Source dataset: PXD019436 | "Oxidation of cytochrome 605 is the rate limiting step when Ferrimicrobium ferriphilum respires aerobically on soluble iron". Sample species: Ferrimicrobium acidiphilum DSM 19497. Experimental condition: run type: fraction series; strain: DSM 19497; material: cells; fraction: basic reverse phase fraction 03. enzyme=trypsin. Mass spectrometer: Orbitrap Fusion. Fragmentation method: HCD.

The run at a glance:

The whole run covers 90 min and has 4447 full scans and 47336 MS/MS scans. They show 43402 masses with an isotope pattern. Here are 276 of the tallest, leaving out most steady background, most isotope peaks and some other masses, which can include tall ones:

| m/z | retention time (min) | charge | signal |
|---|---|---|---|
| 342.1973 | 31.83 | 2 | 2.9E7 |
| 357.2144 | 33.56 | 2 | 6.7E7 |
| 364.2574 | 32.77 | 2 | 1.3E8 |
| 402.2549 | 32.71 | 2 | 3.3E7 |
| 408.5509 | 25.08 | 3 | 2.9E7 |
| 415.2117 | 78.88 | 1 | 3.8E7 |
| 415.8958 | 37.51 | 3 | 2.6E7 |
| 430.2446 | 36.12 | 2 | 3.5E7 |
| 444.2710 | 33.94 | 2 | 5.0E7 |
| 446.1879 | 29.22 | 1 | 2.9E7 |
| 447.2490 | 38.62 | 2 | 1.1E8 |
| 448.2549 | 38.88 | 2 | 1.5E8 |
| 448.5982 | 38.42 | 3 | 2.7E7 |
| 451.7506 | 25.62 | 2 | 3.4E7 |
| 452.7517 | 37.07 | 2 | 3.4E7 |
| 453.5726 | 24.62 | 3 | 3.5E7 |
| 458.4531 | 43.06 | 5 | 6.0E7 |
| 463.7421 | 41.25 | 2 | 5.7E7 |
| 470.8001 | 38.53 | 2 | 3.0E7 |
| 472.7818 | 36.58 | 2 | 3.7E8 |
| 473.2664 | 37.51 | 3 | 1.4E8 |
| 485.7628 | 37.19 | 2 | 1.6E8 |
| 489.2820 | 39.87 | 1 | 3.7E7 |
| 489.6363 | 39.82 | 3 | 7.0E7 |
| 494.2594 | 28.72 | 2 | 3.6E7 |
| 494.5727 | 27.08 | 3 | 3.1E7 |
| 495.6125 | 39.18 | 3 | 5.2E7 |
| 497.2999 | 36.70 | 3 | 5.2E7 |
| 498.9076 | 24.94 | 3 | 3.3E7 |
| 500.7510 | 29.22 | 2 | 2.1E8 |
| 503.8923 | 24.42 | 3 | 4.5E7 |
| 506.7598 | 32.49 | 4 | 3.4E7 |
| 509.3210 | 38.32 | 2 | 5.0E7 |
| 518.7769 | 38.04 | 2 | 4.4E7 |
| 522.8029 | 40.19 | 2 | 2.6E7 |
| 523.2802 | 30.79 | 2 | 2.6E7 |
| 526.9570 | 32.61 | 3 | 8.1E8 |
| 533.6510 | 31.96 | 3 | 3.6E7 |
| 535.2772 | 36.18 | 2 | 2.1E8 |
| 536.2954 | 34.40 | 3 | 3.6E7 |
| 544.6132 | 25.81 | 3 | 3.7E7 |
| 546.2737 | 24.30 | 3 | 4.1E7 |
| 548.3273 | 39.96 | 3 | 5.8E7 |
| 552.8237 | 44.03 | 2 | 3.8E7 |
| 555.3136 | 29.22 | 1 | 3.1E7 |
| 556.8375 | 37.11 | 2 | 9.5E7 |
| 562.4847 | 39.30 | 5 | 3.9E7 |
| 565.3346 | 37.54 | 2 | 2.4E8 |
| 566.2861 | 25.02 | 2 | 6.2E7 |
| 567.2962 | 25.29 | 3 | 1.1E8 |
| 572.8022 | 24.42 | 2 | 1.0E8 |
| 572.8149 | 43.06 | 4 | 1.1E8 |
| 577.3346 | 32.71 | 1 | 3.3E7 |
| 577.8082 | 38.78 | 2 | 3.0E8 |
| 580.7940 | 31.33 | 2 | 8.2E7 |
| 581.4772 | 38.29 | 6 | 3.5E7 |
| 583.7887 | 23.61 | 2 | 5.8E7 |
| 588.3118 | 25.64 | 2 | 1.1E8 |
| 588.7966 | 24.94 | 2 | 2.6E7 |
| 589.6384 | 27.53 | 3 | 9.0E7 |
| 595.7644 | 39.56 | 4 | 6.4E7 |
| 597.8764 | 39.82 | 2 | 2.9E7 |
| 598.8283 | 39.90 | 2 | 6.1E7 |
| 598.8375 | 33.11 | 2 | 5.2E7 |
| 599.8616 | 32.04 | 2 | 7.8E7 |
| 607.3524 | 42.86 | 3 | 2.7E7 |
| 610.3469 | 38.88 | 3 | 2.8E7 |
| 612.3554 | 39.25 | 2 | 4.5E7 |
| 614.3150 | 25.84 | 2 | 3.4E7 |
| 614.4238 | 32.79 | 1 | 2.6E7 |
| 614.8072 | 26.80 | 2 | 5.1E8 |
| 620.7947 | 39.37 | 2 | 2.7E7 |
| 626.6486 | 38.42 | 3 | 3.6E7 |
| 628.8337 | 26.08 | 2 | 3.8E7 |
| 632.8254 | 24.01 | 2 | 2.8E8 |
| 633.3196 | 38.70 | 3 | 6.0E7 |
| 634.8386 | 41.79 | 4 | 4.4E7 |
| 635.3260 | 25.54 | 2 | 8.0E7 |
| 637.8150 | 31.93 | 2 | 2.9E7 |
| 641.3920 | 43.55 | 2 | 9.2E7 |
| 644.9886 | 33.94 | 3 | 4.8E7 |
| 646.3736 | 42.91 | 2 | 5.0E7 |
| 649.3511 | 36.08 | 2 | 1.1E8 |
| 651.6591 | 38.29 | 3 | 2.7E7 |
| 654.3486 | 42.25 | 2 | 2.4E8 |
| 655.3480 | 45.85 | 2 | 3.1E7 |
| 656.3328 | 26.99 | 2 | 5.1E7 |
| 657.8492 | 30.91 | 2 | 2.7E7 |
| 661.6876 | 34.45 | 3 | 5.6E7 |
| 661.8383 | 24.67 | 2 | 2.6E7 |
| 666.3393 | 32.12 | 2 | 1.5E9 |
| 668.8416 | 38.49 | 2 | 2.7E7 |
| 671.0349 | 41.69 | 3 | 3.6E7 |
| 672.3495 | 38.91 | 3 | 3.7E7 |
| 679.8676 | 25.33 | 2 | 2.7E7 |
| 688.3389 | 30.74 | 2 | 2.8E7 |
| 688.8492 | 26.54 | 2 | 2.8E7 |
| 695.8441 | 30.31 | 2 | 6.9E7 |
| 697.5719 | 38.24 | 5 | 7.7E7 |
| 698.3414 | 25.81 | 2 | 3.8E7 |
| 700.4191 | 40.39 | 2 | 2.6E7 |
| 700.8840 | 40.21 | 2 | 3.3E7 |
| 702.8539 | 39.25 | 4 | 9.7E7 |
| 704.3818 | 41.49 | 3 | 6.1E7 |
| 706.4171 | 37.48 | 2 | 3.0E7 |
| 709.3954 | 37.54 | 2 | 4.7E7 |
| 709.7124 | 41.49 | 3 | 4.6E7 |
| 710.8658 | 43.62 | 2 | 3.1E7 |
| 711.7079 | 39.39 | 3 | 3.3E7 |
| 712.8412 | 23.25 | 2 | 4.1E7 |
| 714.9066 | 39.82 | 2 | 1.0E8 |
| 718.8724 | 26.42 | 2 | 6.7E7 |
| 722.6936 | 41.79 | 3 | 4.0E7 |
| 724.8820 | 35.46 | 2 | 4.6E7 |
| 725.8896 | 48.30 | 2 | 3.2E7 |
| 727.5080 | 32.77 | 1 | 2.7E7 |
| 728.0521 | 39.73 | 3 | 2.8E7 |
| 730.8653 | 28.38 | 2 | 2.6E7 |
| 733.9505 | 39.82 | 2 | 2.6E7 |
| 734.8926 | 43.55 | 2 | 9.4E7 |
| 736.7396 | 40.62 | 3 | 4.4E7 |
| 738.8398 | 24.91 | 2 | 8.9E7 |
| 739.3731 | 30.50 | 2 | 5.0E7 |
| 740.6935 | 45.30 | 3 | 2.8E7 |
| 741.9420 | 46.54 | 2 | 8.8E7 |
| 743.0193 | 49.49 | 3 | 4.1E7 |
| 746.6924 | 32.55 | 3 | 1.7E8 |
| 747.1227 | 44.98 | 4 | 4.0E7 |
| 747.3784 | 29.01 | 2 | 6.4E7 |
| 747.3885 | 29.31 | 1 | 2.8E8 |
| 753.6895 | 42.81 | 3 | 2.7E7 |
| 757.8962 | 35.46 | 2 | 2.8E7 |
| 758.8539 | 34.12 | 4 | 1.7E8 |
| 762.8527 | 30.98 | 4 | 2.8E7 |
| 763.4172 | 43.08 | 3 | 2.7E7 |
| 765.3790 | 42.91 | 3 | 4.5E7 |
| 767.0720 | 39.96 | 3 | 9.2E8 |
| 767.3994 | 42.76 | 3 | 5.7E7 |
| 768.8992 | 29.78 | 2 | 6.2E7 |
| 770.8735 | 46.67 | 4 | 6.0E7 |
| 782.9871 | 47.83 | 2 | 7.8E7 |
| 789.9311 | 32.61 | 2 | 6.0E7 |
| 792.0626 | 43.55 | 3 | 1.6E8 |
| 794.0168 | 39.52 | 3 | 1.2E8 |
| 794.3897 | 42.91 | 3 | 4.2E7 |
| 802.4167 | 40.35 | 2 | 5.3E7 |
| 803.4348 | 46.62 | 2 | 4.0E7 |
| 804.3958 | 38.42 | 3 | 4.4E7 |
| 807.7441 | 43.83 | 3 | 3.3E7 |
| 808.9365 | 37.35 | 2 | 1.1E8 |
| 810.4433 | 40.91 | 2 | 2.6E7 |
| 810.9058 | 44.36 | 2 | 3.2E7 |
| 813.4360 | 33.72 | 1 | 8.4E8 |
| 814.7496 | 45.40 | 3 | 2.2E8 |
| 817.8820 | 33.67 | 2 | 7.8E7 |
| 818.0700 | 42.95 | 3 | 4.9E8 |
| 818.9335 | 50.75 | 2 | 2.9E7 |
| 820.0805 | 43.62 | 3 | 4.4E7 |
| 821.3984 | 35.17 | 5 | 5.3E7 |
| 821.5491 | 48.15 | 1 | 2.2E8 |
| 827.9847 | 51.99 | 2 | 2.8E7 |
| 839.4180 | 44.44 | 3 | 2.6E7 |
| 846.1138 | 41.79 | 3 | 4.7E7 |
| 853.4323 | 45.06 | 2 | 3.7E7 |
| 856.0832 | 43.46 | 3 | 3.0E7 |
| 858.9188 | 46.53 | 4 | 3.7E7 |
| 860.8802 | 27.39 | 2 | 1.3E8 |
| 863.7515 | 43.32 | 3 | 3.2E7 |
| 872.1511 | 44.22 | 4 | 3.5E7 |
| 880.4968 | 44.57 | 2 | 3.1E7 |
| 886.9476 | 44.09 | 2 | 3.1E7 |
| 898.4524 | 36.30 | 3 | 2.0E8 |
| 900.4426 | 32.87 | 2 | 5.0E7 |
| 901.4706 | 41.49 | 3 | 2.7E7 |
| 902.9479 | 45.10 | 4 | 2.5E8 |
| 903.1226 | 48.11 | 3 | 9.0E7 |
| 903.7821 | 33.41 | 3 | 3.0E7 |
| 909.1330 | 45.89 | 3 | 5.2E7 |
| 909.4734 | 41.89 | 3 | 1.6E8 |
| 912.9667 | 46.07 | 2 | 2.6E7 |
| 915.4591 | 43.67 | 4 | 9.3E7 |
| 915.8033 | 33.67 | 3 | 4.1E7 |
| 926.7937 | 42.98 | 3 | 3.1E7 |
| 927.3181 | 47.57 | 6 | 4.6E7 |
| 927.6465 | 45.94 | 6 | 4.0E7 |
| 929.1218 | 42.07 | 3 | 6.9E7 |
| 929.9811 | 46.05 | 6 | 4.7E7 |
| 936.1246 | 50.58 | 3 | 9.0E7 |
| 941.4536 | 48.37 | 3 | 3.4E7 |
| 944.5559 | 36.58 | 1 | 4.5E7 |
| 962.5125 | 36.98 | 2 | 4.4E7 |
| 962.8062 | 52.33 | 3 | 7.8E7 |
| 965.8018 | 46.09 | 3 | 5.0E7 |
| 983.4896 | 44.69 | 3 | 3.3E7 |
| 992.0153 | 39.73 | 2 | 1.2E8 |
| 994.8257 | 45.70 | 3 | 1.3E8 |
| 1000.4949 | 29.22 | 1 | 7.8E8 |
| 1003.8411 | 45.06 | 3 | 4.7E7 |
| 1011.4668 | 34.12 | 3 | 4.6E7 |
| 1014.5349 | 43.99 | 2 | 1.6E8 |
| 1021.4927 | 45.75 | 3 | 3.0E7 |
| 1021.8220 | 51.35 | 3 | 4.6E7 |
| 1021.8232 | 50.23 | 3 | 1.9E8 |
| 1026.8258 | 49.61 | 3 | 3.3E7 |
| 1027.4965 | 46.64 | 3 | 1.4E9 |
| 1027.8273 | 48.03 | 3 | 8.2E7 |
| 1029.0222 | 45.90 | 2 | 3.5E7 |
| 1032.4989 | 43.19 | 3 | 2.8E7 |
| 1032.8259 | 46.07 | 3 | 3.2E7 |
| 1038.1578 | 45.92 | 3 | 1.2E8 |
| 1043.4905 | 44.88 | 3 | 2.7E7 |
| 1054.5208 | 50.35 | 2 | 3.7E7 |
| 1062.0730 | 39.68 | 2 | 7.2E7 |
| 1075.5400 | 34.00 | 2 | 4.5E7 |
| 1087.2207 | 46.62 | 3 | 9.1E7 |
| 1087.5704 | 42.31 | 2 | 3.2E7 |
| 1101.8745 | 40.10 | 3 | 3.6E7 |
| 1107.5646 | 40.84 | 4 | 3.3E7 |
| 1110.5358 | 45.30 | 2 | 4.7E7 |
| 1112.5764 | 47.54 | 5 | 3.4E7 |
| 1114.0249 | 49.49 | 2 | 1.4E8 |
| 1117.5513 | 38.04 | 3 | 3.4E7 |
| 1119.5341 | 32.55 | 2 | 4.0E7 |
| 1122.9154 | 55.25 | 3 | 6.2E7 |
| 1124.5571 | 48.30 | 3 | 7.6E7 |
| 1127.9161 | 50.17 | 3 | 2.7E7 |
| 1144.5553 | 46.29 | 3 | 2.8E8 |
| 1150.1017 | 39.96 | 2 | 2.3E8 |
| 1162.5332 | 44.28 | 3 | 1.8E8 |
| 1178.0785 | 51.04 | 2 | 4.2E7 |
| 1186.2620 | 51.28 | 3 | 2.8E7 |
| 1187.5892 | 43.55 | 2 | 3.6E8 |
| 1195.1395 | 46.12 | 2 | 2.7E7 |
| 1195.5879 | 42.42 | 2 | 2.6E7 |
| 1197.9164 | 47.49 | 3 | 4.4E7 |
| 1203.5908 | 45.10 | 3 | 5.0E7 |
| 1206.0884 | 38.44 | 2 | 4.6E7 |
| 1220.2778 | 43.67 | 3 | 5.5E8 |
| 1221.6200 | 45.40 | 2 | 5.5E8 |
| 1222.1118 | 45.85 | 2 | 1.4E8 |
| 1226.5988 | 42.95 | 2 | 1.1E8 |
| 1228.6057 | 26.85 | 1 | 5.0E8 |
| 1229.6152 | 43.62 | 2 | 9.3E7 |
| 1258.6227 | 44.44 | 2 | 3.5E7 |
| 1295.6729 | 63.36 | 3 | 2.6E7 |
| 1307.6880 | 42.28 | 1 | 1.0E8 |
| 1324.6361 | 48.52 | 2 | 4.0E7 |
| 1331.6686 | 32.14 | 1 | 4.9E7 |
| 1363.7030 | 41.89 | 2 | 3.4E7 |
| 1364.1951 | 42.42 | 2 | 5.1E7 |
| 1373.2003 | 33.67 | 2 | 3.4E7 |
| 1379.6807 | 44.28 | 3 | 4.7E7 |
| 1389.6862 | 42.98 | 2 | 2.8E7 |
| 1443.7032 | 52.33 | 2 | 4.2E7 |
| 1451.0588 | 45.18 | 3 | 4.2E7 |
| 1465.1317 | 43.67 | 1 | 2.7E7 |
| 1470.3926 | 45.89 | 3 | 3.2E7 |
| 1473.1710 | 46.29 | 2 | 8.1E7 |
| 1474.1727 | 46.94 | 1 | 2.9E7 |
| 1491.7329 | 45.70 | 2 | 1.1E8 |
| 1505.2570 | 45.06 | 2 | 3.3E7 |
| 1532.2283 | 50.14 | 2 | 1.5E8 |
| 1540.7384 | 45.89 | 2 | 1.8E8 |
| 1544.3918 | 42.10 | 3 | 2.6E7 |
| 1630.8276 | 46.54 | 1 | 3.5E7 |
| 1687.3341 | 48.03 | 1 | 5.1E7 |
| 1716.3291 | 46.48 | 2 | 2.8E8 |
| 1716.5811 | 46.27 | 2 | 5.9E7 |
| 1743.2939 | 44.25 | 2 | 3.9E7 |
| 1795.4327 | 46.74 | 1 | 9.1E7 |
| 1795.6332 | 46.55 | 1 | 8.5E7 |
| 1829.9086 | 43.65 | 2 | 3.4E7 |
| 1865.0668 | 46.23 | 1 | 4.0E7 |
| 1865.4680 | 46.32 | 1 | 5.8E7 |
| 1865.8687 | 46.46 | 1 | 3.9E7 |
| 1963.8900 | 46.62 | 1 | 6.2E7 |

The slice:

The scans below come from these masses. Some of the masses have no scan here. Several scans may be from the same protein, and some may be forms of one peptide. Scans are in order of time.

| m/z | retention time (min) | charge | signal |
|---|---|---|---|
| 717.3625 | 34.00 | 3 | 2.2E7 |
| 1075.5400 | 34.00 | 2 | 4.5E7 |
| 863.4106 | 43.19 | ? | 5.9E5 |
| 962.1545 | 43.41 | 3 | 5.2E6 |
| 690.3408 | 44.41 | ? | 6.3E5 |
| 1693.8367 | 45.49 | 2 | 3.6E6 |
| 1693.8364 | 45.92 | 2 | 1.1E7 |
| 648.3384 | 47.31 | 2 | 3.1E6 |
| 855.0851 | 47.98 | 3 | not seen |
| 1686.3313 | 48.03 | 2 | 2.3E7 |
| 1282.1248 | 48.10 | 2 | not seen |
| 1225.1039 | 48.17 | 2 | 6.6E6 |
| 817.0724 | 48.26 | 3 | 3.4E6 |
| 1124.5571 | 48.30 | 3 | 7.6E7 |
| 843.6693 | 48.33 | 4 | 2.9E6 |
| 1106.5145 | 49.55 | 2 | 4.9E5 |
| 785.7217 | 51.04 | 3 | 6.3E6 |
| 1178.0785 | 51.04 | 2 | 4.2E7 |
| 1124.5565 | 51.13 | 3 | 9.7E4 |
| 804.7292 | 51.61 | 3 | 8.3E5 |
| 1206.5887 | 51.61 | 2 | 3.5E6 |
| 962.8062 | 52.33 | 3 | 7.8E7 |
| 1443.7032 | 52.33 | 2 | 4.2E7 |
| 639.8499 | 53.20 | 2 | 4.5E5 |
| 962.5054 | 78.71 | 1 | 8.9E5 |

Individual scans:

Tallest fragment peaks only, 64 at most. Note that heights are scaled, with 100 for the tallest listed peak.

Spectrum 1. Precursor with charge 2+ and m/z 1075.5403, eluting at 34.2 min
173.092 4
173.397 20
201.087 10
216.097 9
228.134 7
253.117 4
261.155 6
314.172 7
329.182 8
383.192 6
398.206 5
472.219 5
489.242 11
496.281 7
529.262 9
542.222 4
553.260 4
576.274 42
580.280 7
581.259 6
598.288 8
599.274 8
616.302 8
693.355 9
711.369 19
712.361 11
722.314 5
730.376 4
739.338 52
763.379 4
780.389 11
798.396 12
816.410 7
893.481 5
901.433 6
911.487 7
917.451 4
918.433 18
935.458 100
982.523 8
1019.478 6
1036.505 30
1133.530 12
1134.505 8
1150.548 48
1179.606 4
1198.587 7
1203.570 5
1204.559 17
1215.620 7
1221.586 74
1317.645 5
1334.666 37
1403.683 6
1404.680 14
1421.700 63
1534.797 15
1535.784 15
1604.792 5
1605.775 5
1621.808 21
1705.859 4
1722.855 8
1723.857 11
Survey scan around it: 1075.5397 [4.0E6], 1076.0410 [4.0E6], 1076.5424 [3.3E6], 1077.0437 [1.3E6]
What each peak is: 173.092 a2 | 201.087 b2 | 216.097 NT internal | 228.134 LN internal | 261.155 y2 | 314.172 b3 | 329.182 LNT internal | 472.219 y4-NH3 | 489.242 y4 | 529.262 b5 | 576.274 y5 | 598.288 b6-H2O | 722.314 y6-NH3 | 739.338 y6 | 798.396 b8-H2O | 816.410 b8 | 911.487 b9-H2O | 917.451 y8-H2O | 918.433 y8-NH3 | 935.458 y8 | 982.523 b10-H2O | 1019.478 y9-NH3 | 1036.505 y9 | 1133.530 y10-NH3 | 1150.548 y10 | 1198.587 b12-NH3 | 1203.570 y11-H2O | 1204.559 y11-NH3 | 1215.620 b12 | 1221.586 y11 | 1317.645 y12-NH3 | 1334.666 y12 | 1403.683 y13-H2O | 1404.680 y13-NH3 | 1421.700 y13 | 1534.797 y14 | 1604.792 y15-NH3 | 1621.808 y15 | 1722.855 y16 | 1723.857 y16 M+1
Candidate: AELNTSLSLANTPVYSNNNK (near certain)

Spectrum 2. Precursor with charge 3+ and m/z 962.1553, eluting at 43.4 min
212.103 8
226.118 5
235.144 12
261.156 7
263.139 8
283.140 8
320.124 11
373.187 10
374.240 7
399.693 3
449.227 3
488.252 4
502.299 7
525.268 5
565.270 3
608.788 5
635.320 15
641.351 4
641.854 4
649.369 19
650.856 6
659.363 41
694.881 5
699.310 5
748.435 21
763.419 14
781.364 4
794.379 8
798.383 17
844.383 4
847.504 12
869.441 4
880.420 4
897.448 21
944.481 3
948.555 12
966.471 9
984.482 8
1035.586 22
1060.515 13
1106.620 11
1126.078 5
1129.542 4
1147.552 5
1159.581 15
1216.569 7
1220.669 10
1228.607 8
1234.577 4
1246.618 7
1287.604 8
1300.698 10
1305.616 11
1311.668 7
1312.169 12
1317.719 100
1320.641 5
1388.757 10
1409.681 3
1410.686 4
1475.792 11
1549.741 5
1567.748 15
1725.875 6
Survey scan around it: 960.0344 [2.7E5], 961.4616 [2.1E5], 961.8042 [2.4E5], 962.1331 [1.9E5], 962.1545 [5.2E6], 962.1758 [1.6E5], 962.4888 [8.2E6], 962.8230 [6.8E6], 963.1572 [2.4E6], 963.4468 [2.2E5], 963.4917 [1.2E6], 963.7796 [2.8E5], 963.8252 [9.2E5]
What each peak is: 212.103 PN internal | 226.118 PGA internal | 235.144 a2 | 261.156 y2 | 263.139 b2 | 283.140 APN internal | 373.187 PGAF internal | 374.240 y3 | 488.252 b5 | 502.299 y4 | 525.268 PDNVV internal | 635.320 b6 | 649.369 y5 | 650.856 y12-NH3++ | 659.363 y12++ | 694.881 y13++ | 748.435 y6 | 847.504 y7 | 948.555 y8 | 1035.586 y9 | 1060.515 b10 | 1106.620 y10 | 1159.581 b11 | 1220.669 y11 | 1228.607 b12-H2O | 1246.618 b12 | 1300.698 y12-NH3 | 1311.668 y25++ | 1312.169 y25++ M+1 | 1317.719 y12 | 1388.757 y13 | 1409.681 b13 | 1410.686 b13 M+1 | 1475.792 y14 | 1549.741 b15-H2O | 1567.748 b15 | 1725.875 y16
Candidate: YVPGAFPDNVVSYSAPNASTVVFQLNK (near certain)

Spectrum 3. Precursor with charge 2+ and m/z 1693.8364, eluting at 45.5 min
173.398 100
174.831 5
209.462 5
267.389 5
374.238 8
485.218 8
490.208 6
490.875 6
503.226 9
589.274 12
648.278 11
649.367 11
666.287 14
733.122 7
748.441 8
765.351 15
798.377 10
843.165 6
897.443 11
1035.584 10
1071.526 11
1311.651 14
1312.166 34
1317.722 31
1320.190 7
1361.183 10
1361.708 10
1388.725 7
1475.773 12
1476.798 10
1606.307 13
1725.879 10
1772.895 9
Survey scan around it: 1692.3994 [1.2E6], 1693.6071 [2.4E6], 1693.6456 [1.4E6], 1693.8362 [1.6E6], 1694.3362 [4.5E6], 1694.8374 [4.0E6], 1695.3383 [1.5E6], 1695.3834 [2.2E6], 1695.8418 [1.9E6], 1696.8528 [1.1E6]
What each peak is: 374.238 y3 | 485.218 b5-H2O | 503.226 b5 | 648.278 b6-H2O | 649.367 y5 | 666.287 b6 | 748.441 y6 | 765.351 b7 | 1035.584 y9 | 1311.651 y25++ | 1317.722 y12 | 1361.183 y26++ | 1475.773 y14 | 1606.307 y30-NH3++ | 1725.879 y16
Candidate: SAW[Oxidation]AAYVPGAFPDNVVSYSAPNASTVVFQLNK (long shot)

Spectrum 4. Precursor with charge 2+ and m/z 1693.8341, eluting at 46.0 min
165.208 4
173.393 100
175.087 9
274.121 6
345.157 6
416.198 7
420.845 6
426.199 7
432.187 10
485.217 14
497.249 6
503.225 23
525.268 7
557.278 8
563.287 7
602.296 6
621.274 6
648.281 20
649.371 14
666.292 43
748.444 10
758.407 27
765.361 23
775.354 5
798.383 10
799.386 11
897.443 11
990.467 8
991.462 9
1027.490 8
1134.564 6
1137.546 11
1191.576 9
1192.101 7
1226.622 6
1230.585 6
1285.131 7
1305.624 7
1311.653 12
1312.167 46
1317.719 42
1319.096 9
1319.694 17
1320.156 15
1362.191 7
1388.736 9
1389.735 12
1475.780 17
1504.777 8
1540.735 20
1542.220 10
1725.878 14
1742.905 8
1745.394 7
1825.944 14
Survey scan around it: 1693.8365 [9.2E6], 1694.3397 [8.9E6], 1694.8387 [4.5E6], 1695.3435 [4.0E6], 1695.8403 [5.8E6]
What each peak is: 345.157 AW[Oxidation]A internal | 426.199 PDNV internal | 432.187 b4 | 485.217 b5-H2O | 503.225 b5 | 525.268 PDNVV internal | 648.281 b6-H2O | 649.371 y5 | 666.292 b6 | 748.444 y6 | 765.361 b7 | 990.467 b10 | 991.462 b10 M+1 | 1137.546 b11 | 1311.653 y25++ | 1317.719 y12 | 1388.736 y13 | 1389.735 y13 M+1 | 1475.780 y14 | 1504.777 y29-H2O++ | 1725.878 y16
Candidate: SAW[Oxidation]AAYVPGAFPDNVVSYSAPNASTVVFQLNK (long shot)

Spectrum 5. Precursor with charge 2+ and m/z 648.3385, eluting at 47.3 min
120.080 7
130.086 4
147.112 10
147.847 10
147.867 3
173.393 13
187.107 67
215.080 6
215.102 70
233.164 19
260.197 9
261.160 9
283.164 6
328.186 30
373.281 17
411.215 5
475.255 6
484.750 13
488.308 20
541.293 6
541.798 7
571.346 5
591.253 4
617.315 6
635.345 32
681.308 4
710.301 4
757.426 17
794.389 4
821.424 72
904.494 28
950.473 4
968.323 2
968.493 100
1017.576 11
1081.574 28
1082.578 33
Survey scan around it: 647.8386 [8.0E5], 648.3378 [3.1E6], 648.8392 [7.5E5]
What each peak is: 120.080 imm. F | 130.086 y1-NH3 | 147.112 y1 | 187.107 a2 | 215.102 b2 | 233.164 IF-CO internal | 260.197 y2 | 261.160 IF internal | 328.186 b3 | 373.281 y3 | 411.215 y6++ | 475.255 b4 | 484.750 y7++ | 488.308 y4 | 541.293 y8++ | 541.798 y8++ M+1 | 571.346 y5-CH4SO | 635.345 y5 | 757.426 y6-CH4SO | 821.424 y6 | 904.494 y7-CH4SO | 968.493 y7 | 1017.576 y8-CH4SO | 1081.574 y8 | 1082.578 y8 M+1
Candidate: DVIFWM[Oxidation]N[Deamidated]LLK (near certain)

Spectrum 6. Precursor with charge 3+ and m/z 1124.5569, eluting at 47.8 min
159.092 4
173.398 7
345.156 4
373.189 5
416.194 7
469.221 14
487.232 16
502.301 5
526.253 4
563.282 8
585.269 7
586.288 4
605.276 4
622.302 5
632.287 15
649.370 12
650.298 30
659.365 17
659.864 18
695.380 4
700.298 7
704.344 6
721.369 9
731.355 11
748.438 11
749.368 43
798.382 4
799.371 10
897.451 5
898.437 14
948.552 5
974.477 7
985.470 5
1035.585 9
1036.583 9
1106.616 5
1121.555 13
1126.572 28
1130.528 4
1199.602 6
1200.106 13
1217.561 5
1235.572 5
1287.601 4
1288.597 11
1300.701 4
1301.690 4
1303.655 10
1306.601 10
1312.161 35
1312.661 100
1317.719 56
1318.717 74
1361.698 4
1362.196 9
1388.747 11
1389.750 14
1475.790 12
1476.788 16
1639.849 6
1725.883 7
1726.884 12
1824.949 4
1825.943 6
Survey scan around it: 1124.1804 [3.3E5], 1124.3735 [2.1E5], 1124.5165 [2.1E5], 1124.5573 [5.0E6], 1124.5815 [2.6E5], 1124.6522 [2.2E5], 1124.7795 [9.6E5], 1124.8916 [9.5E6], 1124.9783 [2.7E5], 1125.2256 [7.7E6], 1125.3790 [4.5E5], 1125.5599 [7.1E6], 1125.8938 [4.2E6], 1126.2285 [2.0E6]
Against scan 2, the neutral mass is about 487.20 Da heavier. Shared peaks include that scan's y4, y5, y6, y8, y9 and y10.
What each peak is: 159.092 imm. W | 345.156 b3 | 373.189 PGAF internal | 416.194 b4 | 469.221 b5-H2O | 487.232 b5 | 502.301 y4 | 585.269 PGAFPD internal | 622.302 a6 | 632.287 b6-H2O | 649.370 y5 | 650.298 b6 | 659.864 y12++ | 695.380 y13++ | 721.369 a7 | 731.355 b7-H2O | 748.438 y6 | 749.368 b7 | 948.552 y8 | 974.477 b10 | 1035.585 y9 | 1036.583 y9 M+1 | 1106.616 y10 | 1121.555 b11 | 1199.602 y22++ | 1200.106 y22++ M+1 | 1300.701 y12-H2O | 1301.690 y12-NH3 | 1303.655 y25-NH3++ | 1312.161 y25++ | 1312.661 y25++ M+1 | 1318.717 y12 | 1361.698 y26++ | 1362.196 y26++ M+1 | 1389.750 y13 | 1476.788 y14 | 1639.849 y15 | 1726.884 y16 | 1825.943 y17
Candidate: SAWAAYVPGAFPDNVVSYSAPN[Deamidated]ASTVVFQLNK (toss-up) / SAWAAYVPGAFPDN[Deamidated]VVSYSAPNASTVVFQLNK (long shot)
The doubt is over which residue is modified.

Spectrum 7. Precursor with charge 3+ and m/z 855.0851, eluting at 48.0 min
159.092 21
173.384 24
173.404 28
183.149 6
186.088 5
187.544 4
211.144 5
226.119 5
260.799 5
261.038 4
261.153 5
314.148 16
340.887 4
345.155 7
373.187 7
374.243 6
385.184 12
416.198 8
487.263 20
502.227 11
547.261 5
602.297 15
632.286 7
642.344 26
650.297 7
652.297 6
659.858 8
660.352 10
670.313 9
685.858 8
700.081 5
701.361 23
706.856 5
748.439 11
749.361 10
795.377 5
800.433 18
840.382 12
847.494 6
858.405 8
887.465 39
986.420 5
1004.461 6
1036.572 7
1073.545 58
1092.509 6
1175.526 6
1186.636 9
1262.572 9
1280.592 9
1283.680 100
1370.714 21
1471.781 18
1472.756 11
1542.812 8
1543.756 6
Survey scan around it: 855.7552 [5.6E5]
What each peak is: 159.092 imm. W | 183.149 PI-CO internal | 186.088 b2 | 211.144 PI internal | 314.148 b3 | 373.187 WSV internal | 385.184 b4 | 487.263 y4 | 602.297 y5 | 642.344 y11++ | 652.297 b7-H2O | 670.313 b7 | 685.858 y12++ | 701.361 y6 | 800.433 y7 | 840.382 b9-H2O | 858.405 b9 | 887.465 y8 | 1073.545 y9 | 1092.509 b11 | 1175.526 b12-H2O | 1186.636 y10 | 1262.572 b13-H2O | 1280.592 b13 | 1283.680 y11 | 1370.714 y12 | 1471.781 y13 | 1542.812 y14
Candidate: NAQAGDLSTYATSPIWSVVDGPWK (near certain)

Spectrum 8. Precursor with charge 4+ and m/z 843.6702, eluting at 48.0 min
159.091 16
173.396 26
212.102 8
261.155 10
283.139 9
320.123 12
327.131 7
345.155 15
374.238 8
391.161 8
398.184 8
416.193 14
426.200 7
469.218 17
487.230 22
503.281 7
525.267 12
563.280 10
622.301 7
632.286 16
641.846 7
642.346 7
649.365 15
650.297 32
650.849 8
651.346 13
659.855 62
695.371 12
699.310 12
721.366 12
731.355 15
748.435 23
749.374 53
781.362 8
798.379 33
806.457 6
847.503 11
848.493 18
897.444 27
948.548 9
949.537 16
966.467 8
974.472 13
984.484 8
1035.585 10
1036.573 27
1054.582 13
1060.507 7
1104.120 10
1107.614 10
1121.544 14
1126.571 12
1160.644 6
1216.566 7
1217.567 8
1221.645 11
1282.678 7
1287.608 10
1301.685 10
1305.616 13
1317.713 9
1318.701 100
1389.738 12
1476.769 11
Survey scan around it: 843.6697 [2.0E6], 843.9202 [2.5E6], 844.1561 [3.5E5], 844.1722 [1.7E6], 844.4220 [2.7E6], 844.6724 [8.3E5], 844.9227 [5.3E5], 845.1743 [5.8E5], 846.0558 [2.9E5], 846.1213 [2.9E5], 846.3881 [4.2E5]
What each peak is: 159.091 imm. W | 261.155 y2 | 327.131 PDN internal | 345.155 b3 | 374.238 y3 | 398.184 b4-H2O | 416.193 b4 | 426.200 PDNV internal | 469.218 b5-H2O | 487.230 b5 | 525.267 PDNVV internal | 622.301 a6 | 632.286 b6-H2O | 649.365 y5 | 650.297 b6 | 650.849 y12-H2O++ | 651.346 y12-NH3++ | 659.855 y12++ | 695.371 y13++ | 731.355 b7-H2O | 748.435 y6 | 847.503 y7 | 948.548 y8 | 974.472 b10 | 1035.585 y9 | 1121.544 b11 | 1221.645 y11 | 1301.685 y12-NH3 | 1318.701 y12 | 1389.738 y13 | 1476.769 y14
Candidate: SAWAAYVPGAFPDNVVSYSAPN[Deamidated]ASTVVFQLNK (toss-up)

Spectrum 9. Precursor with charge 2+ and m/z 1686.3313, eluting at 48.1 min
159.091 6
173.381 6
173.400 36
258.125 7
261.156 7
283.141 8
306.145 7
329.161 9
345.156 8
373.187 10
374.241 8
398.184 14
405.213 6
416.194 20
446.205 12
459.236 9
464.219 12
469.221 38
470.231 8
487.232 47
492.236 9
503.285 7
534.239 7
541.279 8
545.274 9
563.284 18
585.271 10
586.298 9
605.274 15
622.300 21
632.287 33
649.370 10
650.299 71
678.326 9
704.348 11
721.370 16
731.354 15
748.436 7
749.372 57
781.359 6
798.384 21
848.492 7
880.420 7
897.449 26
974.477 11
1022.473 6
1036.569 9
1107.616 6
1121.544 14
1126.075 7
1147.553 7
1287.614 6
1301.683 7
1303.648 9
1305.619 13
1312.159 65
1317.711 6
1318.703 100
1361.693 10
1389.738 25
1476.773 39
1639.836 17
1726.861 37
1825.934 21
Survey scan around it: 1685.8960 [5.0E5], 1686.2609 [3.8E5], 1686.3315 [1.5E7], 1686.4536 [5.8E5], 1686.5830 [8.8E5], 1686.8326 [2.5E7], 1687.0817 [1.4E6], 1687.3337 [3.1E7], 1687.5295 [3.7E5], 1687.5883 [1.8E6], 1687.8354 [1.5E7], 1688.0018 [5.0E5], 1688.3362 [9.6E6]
What each peak is: 159.091 imm. W | 258.125 AW internal | 261.156 y2 | 283.141 APN internal | 306.145 AAY internal | 329.161 AWA internal | 345.156 b3 | 373.187 PGAF internal | 374.241 y3 | 398.184 b4-H2O | 405.213 AAYV internal | 416.194 b4 | 459.236 a5 | 469.221 b5-H2O | 487.232 b5 | 503.285 y4 | 585.271 PGAFPD internal | 622.300 a6 | 632.287 b6-H2O | 650.299 b6 | 721.370 a7 | 731.354 b7-H2O | 749.372 b7 | 848.492 y7 | 974.477 b10 | 1036.569 y9 | 1107.616 y10 | 1121.544 b11 | 1126.075 y21++ | 1301.683 y12-NH3 | 1303.648 y25-NH3++ | 1312.159 y25++ | 1318.703 y12 | 1361.693 y26++ | 1389.738 y13 | 1476.773 y14 | 1639.836 y15 | 1726.861 y16 | 1825.934 y17
Candidate: SAWAAYVPGAFPDNVVSYSAPNASTVVFQ[Deamidated]LNK (toss-up)

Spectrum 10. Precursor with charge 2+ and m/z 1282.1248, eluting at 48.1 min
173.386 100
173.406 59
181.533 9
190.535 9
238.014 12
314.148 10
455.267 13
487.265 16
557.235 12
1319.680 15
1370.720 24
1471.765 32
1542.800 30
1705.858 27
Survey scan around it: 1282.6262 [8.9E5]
Same neutral mass as scan 7, in a different charge state and at about the same time. Shared peaks include scan 7's b3, y4, y12, y13 and y14.
What each peak is: 314.148 b3 | 487.265 y4 | 557.235 b6 | 1370.720 y12 | 1471.765 y13 | 1542.800 y14 | 1705.858 y15
Candidate: NAQAGDLSTYATSPIWSVVDGPWK (very likely)

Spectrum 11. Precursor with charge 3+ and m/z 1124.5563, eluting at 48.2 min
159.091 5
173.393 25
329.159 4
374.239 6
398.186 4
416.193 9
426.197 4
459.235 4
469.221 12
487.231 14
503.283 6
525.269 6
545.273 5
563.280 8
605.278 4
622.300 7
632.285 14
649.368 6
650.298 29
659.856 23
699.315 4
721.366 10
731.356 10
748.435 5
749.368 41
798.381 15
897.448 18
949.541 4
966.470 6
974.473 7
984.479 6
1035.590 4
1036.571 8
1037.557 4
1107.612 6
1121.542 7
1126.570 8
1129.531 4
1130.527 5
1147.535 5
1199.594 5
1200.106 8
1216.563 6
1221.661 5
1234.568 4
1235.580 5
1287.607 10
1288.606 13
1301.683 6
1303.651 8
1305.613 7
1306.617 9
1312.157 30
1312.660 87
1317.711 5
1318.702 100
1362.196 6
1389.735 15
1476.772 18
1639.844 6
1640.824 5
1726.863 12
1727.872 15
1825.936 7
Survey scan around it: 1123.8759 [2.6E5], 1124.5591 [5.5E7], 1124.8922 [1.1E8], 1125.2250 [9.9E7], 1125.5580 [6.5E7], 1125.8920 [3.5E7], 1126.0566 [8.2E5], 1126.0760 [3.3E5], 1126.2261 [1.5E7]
What each peak is: 159.091 imm. W | 329.159 AWA internal | 374.239 y3 | 398.186 b4-H2O | 416.193 b4 | 426.197 PDNV internal | 459.235 a5 | 469.221 b5-H2O | 487.231 b5 | 503.283 y4 | 525.269 PDNVV internal | 622.300 a6 | 632.285 b6-H2O | 650.298 b6 | 659.856 y12++ | 721.366 a7 | 731.356 b7-H2O | 749.368 b7 | 949.541 y8 | 974.473 b10 | 1036.571 y9 | 1107.612 y10 | 1121.542 b11 | 1199.594 y22++ | 1221.661 y11 | 1301.683 y12-NH3 | 1303.651 y25-NH3++ | 1312.157 y25++ | 1312.660 y25++ M+1 | 1318.702 y12 | 1389.735 y13 | 1476.772 y14 | 1639.844 y15 | 1726.863 y16 | 1727.872 y16 M+1 | 1825.936 y17
Candidate: SAWAAYVPGAFPDNVVSYSAPNASTVVFQ[Deamidated]LNK (long shot)

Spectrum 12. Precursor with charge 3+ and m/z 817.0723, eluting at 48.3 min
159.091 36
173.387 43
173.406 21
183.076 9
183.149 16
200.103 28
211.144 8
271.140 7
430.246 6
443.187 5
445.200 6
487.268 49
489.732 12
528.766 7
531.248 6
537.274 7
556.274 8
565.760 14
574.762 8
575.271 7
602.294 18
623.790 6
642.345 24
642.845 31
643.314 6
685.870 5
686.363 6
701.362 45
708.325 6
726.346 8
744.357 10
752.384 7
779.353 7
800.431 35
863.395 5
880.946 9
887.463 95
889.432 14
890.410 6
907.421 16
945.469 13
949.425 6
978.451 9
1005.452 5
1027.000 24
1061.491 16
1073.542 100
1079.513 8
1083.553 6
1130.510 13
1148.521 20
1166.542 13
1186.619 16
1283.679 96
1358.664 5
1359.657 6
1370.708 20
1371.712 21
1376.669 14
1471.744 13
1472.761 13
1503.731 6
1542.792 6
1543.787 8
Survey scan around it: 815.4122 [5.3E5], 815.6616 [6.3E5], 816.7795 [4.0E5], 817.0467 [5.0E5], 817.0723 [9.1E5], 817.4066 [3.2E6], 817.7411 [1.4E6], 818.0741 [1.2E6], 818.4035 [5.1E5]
Against scan 7, the neutral mass is about 114.04 Da lighter. The peaks in common include scan 7's y8, y9, y10, y11, y11++, y12, y12++ and y14. Moved by the same mass: that scan's b3 to 200.103 (b2 here), b4 to 271.140 (b3 here), b7 to 556.274 (b6 here), b9 to 744.357 (b8 here), b11 to 978.451 (b10 here).
What each peak is: 159.091 imm. W | 183.076 b2-NH3 | 183.149 PI-CO internal | 200.103 b2 | 211.144 PI internal | 271.140 b3 | 430.246 y3 | 443.187 b5 | 487.268 y4 | 528.766 y9-NH3++ | 537.274 y9++ | 556.274 b6 | 602.294 y5 | 642.345 y11++ | 642.845 y11++ M+1 | 643.314 b7 | 685.870 y12++ | 701.362 y6 | 726.346 b8-H2O | 744.357 b8 | 800.431 y7 | 887.463 y8 | 907.421 b9 | 978.451 b10 | 1061.491 b11-H2O | 1073.542 y9 | 1079.513 b11 | 1148.521 b12-H2O | 1166.542 b12 | 1186.619 y10 | 1283.679 y11 | 1358.664 b14-H2O | 1359.657 b14-NH3 | 1370.708 y12 | 1371.712 y12 M+1 | 1376.669 b14 | 1471.744 y13 | 1542.792 y14 | 1543.787 y14 M+1
Candidate: AQAGDLSTYATSPIWSVVDGPWK (near certain)

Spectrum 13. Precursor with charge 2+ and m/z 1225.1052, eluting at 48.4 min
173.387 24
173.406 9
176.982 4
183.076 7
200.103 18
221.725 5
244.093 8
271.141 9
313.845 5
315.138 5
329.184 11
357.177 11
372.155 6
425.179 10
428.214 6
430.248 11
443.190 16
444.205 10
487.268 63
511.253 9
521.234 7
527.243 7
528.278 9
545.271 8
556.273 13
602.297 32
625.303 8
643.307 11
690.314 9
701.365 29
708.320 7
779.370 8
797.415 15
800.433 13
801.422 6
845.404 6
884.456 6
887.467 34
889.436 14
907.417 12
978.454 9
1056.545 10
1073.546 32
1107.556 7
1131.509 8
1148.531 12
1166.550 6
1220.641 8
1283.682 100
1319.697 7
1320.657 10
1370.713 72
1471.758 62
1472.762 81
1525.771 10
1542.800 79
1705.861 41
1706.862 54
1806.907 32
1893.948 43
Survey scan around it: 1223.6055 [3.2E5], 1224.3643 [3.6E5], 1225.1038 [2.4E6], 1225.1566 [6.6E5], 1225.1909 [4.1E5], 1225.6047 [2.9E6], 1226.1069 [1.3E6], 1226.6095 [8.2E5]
The same neutral mass as scan 12, at another charge and at about the same time. Recurring here: that scan's y6, y7, y8, y9, y11, y12, y13 and y14.
What each peak is: 183.076 b2-NH3 | 200.103 b2 | 244.093 AGD internal | 271.141 b3 | 357.177 AGDL internal | 372.155 QAGD internal | 425.179 b5-H2O | 430.248 y3 | 443.190 b5 | 487.268 y4 | 528.278 a6 | 556.273 b6 | 602.297 y5 | 625.303 b7-H2O | 643.307 b7 | 701.365 y6 | 800.433 y7 | 887.467 y8 | 907.417 b9 | 978.454 b10 | 1073.546 y9 | 1148.531 b12-H2O | 1283.682 y11 | 1370.713 y12 | 1471.758 y13 | 1472.762 y13 M+1 | 1525.771 y14-NH3 | 1542.800 y14 | 1705.861 y15 | 1706.862 y15 M+1 | 1806.907 y16 | 1893.948 y17
Candidate: AQAGDLSTYATSPIWSVVDGPWK (near certain)

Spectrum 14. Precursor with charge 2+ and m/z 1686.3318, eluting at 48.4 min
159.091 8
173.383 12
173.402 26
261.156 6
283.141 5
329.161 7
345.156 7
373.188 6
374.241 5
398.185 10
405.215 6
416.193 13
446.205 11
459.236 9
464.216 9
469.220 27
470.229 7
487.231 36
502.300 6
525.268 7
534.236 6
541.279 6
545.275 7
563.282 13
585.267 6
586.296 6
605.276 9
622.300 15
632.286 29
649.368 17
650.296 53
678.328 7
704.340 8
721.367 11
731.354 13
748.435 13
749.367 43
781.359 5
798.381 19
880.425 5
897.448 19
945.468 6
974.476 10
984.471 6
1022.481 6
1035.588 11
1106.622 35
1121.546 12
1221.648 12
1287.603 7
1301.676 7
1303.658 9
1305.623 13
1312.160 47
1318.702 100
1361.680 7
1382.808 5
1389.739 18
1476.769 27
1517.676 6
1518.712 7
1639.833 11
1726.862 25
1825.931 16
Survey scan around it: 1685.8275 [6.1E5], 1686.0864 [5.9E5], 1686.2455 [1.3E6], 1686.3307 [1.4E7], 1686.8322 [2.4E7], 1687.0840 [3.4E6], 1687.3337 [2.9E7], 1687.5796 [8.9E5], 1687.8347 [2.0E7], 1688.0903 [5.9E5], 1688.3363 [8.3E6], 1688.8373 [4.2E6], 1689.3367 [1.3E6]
Against scan 2, this peptide measures about 487.20 Da heavier. The peaks in common include scan 2's y2, y3, y4, y5, y6, y9 and y10.
What each peak is: 159.091 imm. W | 261.156 y2 | 329.161 AWA internal | 345.156 b3 | 373.188 PGAF internal | 374.241 y3 | 398.185 b4-H2O | 405.215 AAYV internal | 416.193 b4 | 459.236 a5 | 469.220 b5-H2O | 487.231 b5 | 502.300 y4 | 525.268 PDNVV internal | 585.267 PGAFPD internal | 622.300 a6 | 632.286 b6-H2O | 649.368 y5 | 650.296 b6 | 721.367 a7 | 731.354 b7-H2O | 748.435 y6 | 749.367 b7 | 974.476 b10 | 1035.588 y9 | 1106.622 y10 | 1121.546 b11 | 1221.648 y11 | 1301.676 y12-NH3 | 1303.658 y25-NH3++ | 1312.160 y25++ | 1318.702 y12 | 1361.680 y26++ | 1389.739 y13 | 1476.769 y14 | 1639.833 y15 | 1726.862 y16 | 1825.931 y17
Candidate: SAWAAYVPGAFPDNVVSYSAPN[Deamidated]ASTVVFQLNK (near certain)

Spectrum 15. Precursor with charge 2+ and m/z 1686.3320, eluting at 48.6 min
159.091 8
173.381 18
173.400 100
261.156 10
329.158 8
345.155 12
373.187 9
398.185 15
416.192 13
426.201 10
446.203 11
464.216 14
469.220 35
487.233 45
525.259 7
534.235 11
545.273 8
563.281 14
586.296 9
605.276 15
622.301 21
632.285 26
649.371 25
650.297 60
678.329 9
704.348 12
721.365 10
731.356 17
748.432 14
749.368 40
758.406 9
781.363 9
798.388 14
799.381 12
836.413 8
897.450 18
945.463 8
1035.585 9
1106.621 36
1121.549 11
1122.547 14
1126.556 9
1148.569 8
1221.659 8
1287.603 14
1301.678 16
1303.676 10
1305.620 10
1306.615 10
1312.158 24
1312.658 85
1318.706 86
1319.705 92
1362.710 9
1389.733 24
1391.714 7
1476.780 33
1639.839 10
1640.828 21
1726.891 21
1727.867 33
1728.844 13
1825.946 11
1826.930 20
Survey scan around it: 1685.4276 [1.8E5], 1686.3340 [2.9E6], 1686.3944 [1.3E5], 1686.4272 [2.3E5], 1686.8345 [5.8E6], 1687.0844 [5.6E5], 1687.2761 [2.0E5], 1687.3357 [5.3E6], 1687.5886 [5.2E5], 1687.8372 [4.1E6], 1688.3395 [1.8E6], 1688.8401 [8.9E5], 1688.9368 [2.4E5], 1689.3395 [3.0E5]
Same precursor as scan 14 and at about the same time. Recurring here: scan 14's y11, y12, y13, y14, y15, y16, y17 and y25++.
What each peak is: 159.091 imm. W | 261.156 y2 | 345.155 b3 | 373.187 PGAF internal | 398.185 b4-H2O | 416.192 b4 | 426.201 PDNV internal | 469.220 b5-H2O | 487.233 b5 | 622.301 a6 | 632.285 b6-H2O | 649.371 y5 | 650.297 b6 | 721.365 a7 | 731.356 b7-H2O | 748.432 y6 | 749.368 b7 | 1035.585 y9 | 1106.621 y10 | 1121.549 b11 | 1122.547 b11 M+1 | 1221.659 y11 | 1301.678 y12-NH3 | 1312.158 y25++ | 1318.706 y12 | 1319.705 y12 M+1 | 1389.733 y13 | 1476.780 y14 | 1639.839 y15 | 1726.891 y16 | 1825.946 y17
Candidate: SAWAAYVPGAFPDNVVSYSAPN[Deamidated]ASTVVFQLNK (near certain)

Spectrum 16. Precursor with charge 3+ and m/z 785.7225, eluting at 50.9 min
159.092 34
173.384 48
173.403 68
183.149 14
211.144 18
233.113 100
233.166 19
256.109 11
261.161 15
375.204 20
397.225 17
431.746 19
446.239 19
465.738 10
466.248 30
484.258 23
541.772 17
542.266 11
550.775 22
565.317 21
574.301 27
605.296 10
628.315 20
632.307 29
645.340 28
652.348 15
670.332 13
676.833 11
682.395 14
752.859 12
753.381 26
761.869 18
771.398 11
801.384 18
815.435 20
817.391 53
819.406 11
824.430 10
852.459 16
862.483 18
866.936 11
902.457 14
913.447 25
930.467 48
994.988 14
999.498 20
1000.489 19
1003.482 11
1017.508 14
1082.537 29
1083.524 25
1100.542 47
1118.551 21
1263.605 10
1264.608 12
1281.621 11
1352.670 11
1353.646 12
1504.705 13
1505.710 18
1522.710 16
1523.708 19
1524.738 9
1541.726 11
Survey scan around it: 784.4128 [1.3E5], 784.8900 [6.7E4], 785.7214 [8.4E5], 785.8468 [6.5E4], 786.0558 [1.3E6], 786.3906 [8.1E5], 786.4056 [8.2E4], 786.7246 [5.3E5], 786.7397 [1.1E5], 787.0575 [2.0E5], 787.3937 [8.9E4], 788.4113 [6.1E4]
What each peak is: 159.092 imm. W | 183.149 PI-CO internal | 211.144 PI internal | 233.113 y2 | 233.166 a2 | 261.161 b2 | 375.204 b3 | 397.225 PIW internal | 446.239 b4 | 484.258 SPIW internal | 574.301 b5 | 605.296 y5 | 628.315 b6-NH3 | 645.340 b6 | 682.395 PIWSVV internal | 815.435 y7 | 817.391 b8 | 902.457 y8 | 913.447 b9-NH3 | 930.467 b9 | 999.498 b10-H2O | 1000.489 b10-NH3 | 1017.508 b10 | 1100.542 b11-H2O | 1118.551 b11 | 1263.605 b12-H2O | 1264.608 b12-NH3 | 1281.621 b12 | 1352.670 b13 | 1522.710 b15-H2O | 1523.708 b15-NH3
Candidate: FLNAQAGDLSTYATSPIWSVVD (near certain)

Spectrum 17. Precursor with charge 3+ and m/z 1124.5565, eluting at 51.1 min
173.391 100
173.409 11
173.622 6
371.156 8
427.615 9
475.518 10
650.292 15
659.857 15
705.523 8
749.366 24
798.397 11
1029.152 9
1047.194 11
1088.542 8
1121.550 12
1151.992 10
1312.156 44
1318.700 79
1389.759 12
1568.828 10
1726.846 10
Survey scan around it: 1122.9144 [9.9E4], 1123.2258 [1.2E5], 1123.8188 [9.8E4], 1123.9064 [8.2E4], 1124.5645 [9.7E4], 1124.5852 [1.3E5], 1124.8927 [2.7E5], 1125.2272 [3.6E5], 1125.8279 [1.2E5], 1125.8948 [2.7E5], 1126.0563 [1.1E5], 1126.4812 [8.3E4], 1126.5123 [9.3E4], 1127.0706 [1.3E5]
What each peak is: 371.156 SAPN[Deamidated] internal | 650.292 b6 | 659.857 y12++ | 749.366 b7 | 1121.550 b11 | 1312.156 y25++ | 1318.700 y12 | 1389.759 y13 | 1726.846 y16
Candidate: SAWAAYVPGAFPDNVVSYSAPN[Deamidated]ASTVVFQLNK (long shot) / SAWAAYVPGAFPDNVVSYSAPNASTVVFQLN[Deamidated]K (long shot) / SAWAAYVPGAFPDNVVSYSAPNASTVVFQ[Deamidated]LNK (long shot)
The doubt is over which residue is modified.

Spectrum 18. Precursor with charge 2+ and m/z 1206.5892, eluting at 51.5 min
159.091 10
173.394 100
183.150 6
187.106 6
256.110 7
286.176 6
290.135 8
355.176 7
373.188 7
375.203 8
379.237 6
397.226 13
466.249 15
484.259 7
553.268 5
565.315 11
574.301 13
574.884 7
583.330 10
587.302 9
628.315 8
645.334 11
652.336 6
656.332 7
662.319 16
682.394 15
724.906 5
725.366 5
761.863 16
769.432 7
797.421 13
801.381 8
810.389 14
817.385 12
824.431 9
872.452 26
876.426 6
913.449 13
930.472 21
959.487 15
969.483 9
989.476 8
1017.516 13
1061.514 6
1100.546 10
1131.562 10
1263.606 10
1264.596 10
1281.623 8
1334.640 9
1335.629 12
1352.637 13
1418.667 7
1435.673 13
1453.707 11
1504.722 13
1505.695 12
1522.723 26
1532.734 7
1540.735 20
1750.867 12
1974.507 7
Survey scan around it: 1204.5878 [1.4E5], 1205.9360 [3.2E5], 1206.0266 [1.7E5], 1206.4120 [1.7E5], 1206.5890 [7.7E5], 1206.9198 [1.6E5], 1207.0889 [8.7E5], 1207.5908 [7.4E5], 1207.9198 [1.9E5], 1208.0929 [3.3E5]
Compared with scan 16, the neutral mass is about 57.02 Da heavier. Recurring here: that scan's b3, b5, b6, b8, b9, b10 and b12. Moved by the same mass: that scan's y2 to 290.135 (y3 here), y5 to 662.319 (y6 here), y7 to 872.452 (y8 here), y8 to 959.487 (y9 here).
What each peak is: 159.091 imm. W | 286.176 SVV internal | 290.135 y3 | 355.176 WSV-H2O internal | 373.188 WSV internal | 375.203 b3 | 397.226 PIW internal | 484.259 SPIW internal | 574.301 b5 | 583.330 PIWSV internal | 628.315 b6-NH3 | 645.334 b6 | 662.319 y6 | 682.394 PIWSVV internal | 817.385 b8 | 872.452 y8 | 913.449 b9-NH3 | 930.472 b9 | 959.487 y9 | 1017.516 b10 | 1100.546 b11-H2O | 1131.562 y11 | 1263.606 b12-H2O | 1264.596 b12-NH3 | 1281.623 b12 | 1334.640 b13-H2O | 1335.629 b13-NH3 | 1352.637 b13 | 1435.673 b14-H2O | 1453.707 b14 | 1522.723 b15-H2O | 1540.735 b15 | 1750.867 b17
Candidate: FLNAQAGDLSTYATSPIWSVVDG (near certain)

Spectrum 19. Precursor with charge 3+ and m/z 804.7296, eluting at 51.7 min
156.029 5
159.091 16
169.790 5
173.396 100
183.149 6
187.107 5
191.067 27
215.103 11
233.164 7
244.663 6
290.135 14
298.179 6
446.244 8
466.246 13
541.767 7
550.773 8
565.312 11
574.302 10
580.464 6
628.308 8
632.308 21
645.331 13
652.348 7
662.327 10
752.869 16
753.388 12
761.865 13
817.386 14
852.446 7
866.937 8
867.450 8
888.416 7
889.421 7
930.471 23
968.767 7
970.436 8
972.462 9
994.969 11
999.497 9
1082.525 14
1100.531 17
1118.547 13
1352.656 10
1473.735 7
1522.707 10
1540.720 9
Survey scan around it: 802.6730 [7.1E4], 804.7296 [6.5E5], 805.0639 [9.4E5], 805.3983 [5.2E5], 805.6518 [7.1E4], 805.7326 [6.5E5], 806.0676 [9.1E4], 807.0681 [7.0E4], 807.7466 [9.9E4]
The same neutral mass as scan 18, in a different charge state and at about the same time. Recurring here: that scan's b5, b6, b8, b9, b13, b15, y3 and y6.
What each peak is: 159.091 imm. W | 191.067 y2 | 233.164 a2 | 290.135 y3 | 298.179 SPI internal | 446.244 b4 | 574.302 b5 | 628.308 b6-NH3 | 645.331 b6 | 662.327 y6 | 817.386 b8 | 930.471 b9 | 999.497 b10-H2O | 1100.531 b11-H2O | 1118.547 b11 | 1352.656 b13 | 1522.707 b15-H2O | 1540.720 b15
Candidate: FLNAQAGDLSTYATSPIWSVVDG (near certain)

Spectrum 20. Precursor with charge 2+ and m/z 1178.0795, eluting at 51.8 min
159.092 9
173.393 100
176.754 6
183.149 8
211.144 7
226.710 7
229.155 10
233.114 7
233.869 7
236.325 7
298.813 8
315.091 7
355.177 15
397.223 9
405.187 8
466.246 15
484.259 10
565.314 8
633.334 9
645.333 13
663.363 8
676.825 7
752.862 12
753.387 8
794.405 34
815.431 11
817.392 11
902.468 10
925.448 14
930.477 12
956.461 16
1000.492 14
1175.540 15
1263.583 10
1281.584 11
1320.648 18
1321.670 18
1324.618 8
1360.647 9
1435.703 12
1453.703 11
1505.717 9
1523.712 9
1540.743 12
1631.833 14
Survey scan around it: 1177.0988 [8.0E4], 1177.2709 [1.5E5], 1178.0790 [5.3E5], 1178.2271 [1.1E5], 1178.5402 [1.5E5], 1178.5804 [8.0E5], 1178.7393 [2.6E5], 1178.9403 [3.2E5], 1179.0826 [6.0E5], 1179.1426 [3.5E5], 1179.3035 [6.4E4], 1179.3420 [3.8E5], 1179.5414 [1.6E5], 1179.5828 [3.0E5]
Same neutral mass as scan 16, at another charge. Recurring here: that scan's b6, b8, b9, y2, y7 and y8.
What each peak is: 159.092 imm. W | 233.114 y2 | 397.223 PIW internal | 484.259 SPIW internal | 645.333 b6 | 815.431 y7 | 817.392 b8 | 902.468 y8 | 930.477 b9 | 1000.492 b10-NH3 | 1263.583 b12-H2O | 1320.648 y12-H2O | 1435.703 b14-H2O | 1453.703 b14 | 1523.712 b15-NH3 | 1540.743 b15
Candidate: FLNAQAGDLSTYATSPIWSVVD (very likely)

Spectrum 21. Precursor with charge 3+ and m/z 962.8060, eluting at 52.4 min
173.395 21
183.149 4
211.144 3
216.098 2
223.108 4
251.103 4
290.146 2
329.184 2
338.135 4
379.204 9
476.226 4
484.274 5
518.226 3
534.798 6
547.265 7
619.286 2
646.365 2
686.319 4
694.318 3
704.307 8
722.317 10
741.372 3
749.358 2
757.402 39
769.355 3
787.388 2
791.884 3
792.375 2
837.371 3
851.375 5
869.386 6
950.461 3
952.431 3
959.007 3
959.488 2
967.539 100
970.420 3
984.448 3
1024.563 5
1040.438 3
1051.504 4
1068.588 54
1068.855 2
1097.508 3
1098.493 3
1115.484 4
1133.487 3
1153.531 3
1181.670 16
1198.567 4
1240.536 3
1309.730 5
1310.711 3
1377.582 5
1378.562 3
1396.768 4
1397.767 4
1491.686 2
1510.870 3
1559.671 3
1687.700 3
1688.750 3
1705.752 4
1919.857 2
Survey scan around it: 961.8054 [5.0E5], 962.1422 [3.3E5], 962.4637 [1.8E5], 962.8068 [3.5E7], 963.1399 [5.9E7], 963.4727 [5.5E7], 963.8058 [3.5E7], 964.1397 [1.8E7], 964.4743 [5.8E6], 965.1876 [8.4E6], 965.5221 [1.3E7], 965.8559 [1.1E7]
What each peak is: 183.149 PL-CO internal | 211.144 PL internal | 216.098 SQ internal | 223.108 a2 | 251.103 b2 | 290.146 y2 | 329.184 LSQ internal | 338.135 b3 | 379.204 y6++ | 476.226 y3 | 484.274 y8++ | 518.226 b5-H2O | 534.798 y9++ | 547.265 y4 | 646.365 y11-H2O++ | 694.318 a6 | 704.307 b6-H2O | 722.317 b6 | 757.402 y6 | 851.375 b7-H2O | 869.386 b7 | 952.431 b8-H2O | 967.539 y8 | 1068.588 y9 | 1115.484 b9-H2O | 1133.487 b9 | 1181.670 y10 | 1309.730 y11 | 1377.582 b11 | 1396.768 y12 | 1397.767 y12 M+1 | 1559.671 b13-H2O | 1705.752 b14
Candidate: SYSPTWFTYN[Deamidated]ELSQITPLPIAWDR (very likely)

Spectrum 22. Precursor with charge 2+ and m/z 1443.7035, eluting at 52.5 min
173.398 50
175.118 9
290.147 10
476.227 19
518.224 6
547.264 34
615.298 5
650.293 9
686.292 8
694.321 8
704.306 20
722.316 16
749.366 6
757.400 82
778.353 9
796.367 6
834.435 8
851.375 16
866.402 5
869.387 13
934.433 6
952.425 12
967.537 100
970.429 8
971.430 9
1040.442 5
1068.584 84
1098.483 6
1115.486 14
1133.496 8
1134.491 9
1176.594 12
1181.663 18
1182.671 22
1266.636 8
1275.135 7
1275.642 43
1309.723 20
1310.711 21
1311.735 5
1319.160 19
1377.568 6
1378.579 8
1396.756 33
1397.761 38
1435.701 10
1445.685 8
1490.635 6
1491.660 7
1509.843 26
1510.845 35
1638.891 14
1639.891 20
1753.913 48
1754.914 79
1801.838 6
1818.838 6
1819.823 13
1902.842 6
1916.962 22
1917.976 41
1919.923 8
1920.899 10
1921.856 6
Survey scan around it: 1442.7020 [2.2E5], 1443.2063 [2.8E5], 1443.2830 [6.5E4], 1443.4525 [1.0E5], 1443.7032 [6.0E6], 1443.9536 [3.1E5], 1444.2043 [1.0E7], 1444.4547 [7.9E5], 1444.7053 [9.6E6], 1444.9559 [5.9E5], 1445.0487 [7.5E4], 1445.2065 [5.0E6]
Same neutral mass as scan 21, at another charge and at about the same time. Recurring here: that scan's y3, y4, y6, y8, y9, y10, y11 and y12.
What each peak is: 175.118 y1 | 290.147 y2 | 476.227 y3 | 518.224 b5-H2O | 547.264 y4 | 694.321 a6 | 704.306 b6-H2O | 722.316 b6 | 757.400 y6 | 796.367 PTWFTY internal | 851.375 b7-H2O | 869.387 b7 | 952.425 b8-H2O | 967.537 y8 | 970.429 b8 | 971.430 b8 M+1 | 1068.584 y9 | 1115.486 b9-H2O | 1133.496 b9 | 1134.491 b9 M+1 | 1181.663 y10 | 1182.671 y10 M+1 | 1266.636 y21-NH3++ | 1275.135 y21++ | 1309.723 y11 | 1377.568 b11 | 1378.579 b11 M+1 | 1396.756 y12 | 1397.761 y12 M+1 | 1490.635 b12 | 1509.843 y13 | 1510.845 y13 M+1 | 1638.891 y14 | 1639.891 y14 M+1 | 1753.913 y15 | 1754.914 y15 M+1 | 1818.838 b15 | 1902.842 b16-NH3 | 1916.962 y16 | 1917.976 y16 M+1
Candidate: SYSPTWFTYN[Deamidated]ELSQITPLPIAWDR (very likely)

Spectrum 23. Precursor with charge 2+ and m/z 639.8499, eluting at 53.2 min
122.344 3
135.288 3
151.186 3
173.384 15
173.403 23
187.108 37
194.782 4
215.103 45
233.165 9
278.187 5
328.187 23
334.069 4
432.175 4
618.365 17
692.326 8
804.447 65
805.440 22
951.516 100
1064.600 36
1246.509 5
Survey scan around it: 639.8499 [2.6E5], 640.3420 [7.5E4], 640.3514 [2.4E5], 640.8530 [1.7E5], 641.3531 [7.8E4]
Against scan 5, the neutral mass is about 16.98 Da lighter. The peaks in common include that scan's b2 and b3. Moved by the same mass: that scan's y5 to 618.365, y6 to 804.447, y7 to 951.516, y8 to 1064.600.
What each peak is: 187.108 a2 | 215.103 b2 | 328.187 b3 | 618.365 y5 | 804.447 y6 | 951.516 y7 | 1064.600 y8
Candidate: DVIFWMNLLK (very likely)

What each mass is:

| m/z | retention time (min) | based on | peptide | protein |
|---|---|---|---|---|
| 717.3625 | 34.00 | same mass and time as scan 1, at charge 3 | AELNTSLSLANTPVYSNNNK | oppA |
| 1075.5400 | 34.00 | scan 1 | AELNTSLSLANTPVYSNNNK | oppA |
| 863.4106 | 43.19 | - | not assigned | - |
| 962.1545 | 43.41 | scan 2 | YVPGAFPDNVVSYSAPNASTVVFQLNK | oppA |
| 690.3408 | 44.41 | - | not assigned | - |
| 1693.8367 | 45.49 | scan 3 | SAW[Oxidation]AAYVPGAFPDNVVSYSAPNASTVVFQLNK (only a guess) | oppA, if the peptide is right |
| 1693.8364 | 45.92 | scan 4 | SAW[Oxidation]AAYVPGAFPDNVVSYSAPNASTVVFQLNK (only a guess) | oppA, if the peptide is right |
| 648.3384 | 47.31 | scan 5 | DVIFWM[Oxidation]N[Deamidated]LLK | oppA |
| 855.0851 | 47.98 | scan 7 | NAQAGDLSTYATSPIWSVVDGPWK | oppA |
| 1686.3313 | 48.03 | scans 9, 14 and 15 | SAWAAYVPGAFPDNVVSYSAPN[Deamidated]ASTVVFQLNK | oppA |
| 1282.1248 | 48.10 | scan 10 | NAQAGDLSTYATSPIWSVVDGPWK | oppA |
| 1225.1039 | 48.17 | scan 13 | AQAGDLSTYATSPIWSVVDGPWK | oppA |
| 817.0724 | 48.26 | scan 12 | AQAGDLSTYATSPIWSVVDGPWK | oppA |
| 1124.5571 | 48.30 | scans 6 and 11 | SAWAAYVPGAFPDNVVSYSAPN[Deamidated]ASTVVFQLNK (uncertain) | oppA, if the peptide is right |
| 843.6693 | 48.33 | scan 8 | SAWAAYVPGAFPDNVVSYSAPN[Deamidated]ASTVVFQLNK (only a guess) | oppA, if the peptide is right |
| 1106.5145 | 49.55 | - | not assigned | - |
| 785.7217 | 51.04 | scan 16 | FLNAQAGDLSTYATSPIWSVVD | oppA |
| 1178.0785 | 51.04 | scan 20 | FLNAQAGDLSTYATSPIWSVVD | oppA |
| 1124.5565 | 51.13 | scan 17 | SAWAAYVPGAFPDNVVSYSAPN[Deamidated]ASTVVFQLNK (only a guess) | oppA, if the peptide is right |
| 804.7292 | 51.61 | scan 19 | FLNAQAGDLSTYATSPIWSVVDG | oppA |
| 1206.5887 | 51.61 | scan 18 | FLNAQAGDLSTYATSPIWSVVDG | oppA |
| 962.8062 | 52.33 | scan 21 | SYSPTWFTYN[Deamidated]ELSQITPLPIAWDR | oppA |
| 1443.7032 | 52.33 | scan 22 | SYSPTWFTYN[Deamidated]ELSQITPLPIAWDR | oppA |
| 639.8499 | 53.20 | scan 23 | DVIFWMNLLK | oppA |
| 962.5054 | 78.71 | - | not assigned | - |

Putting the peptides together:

- Scans 1, 2, 5, 7, 10, 12, 13, 14, 15, 16, 18, 19, 20, 21, 22 and 23: 9 peptides of Periplasmic oligopeptide-binding protein (oppA, A0A0D8FXN5). These scans cover residues 106-125, 146-155, 159-214 and 243-268 of its 626 residues. Scans 3, 4, 6, 8, 9, 11 and 17 may belong here too.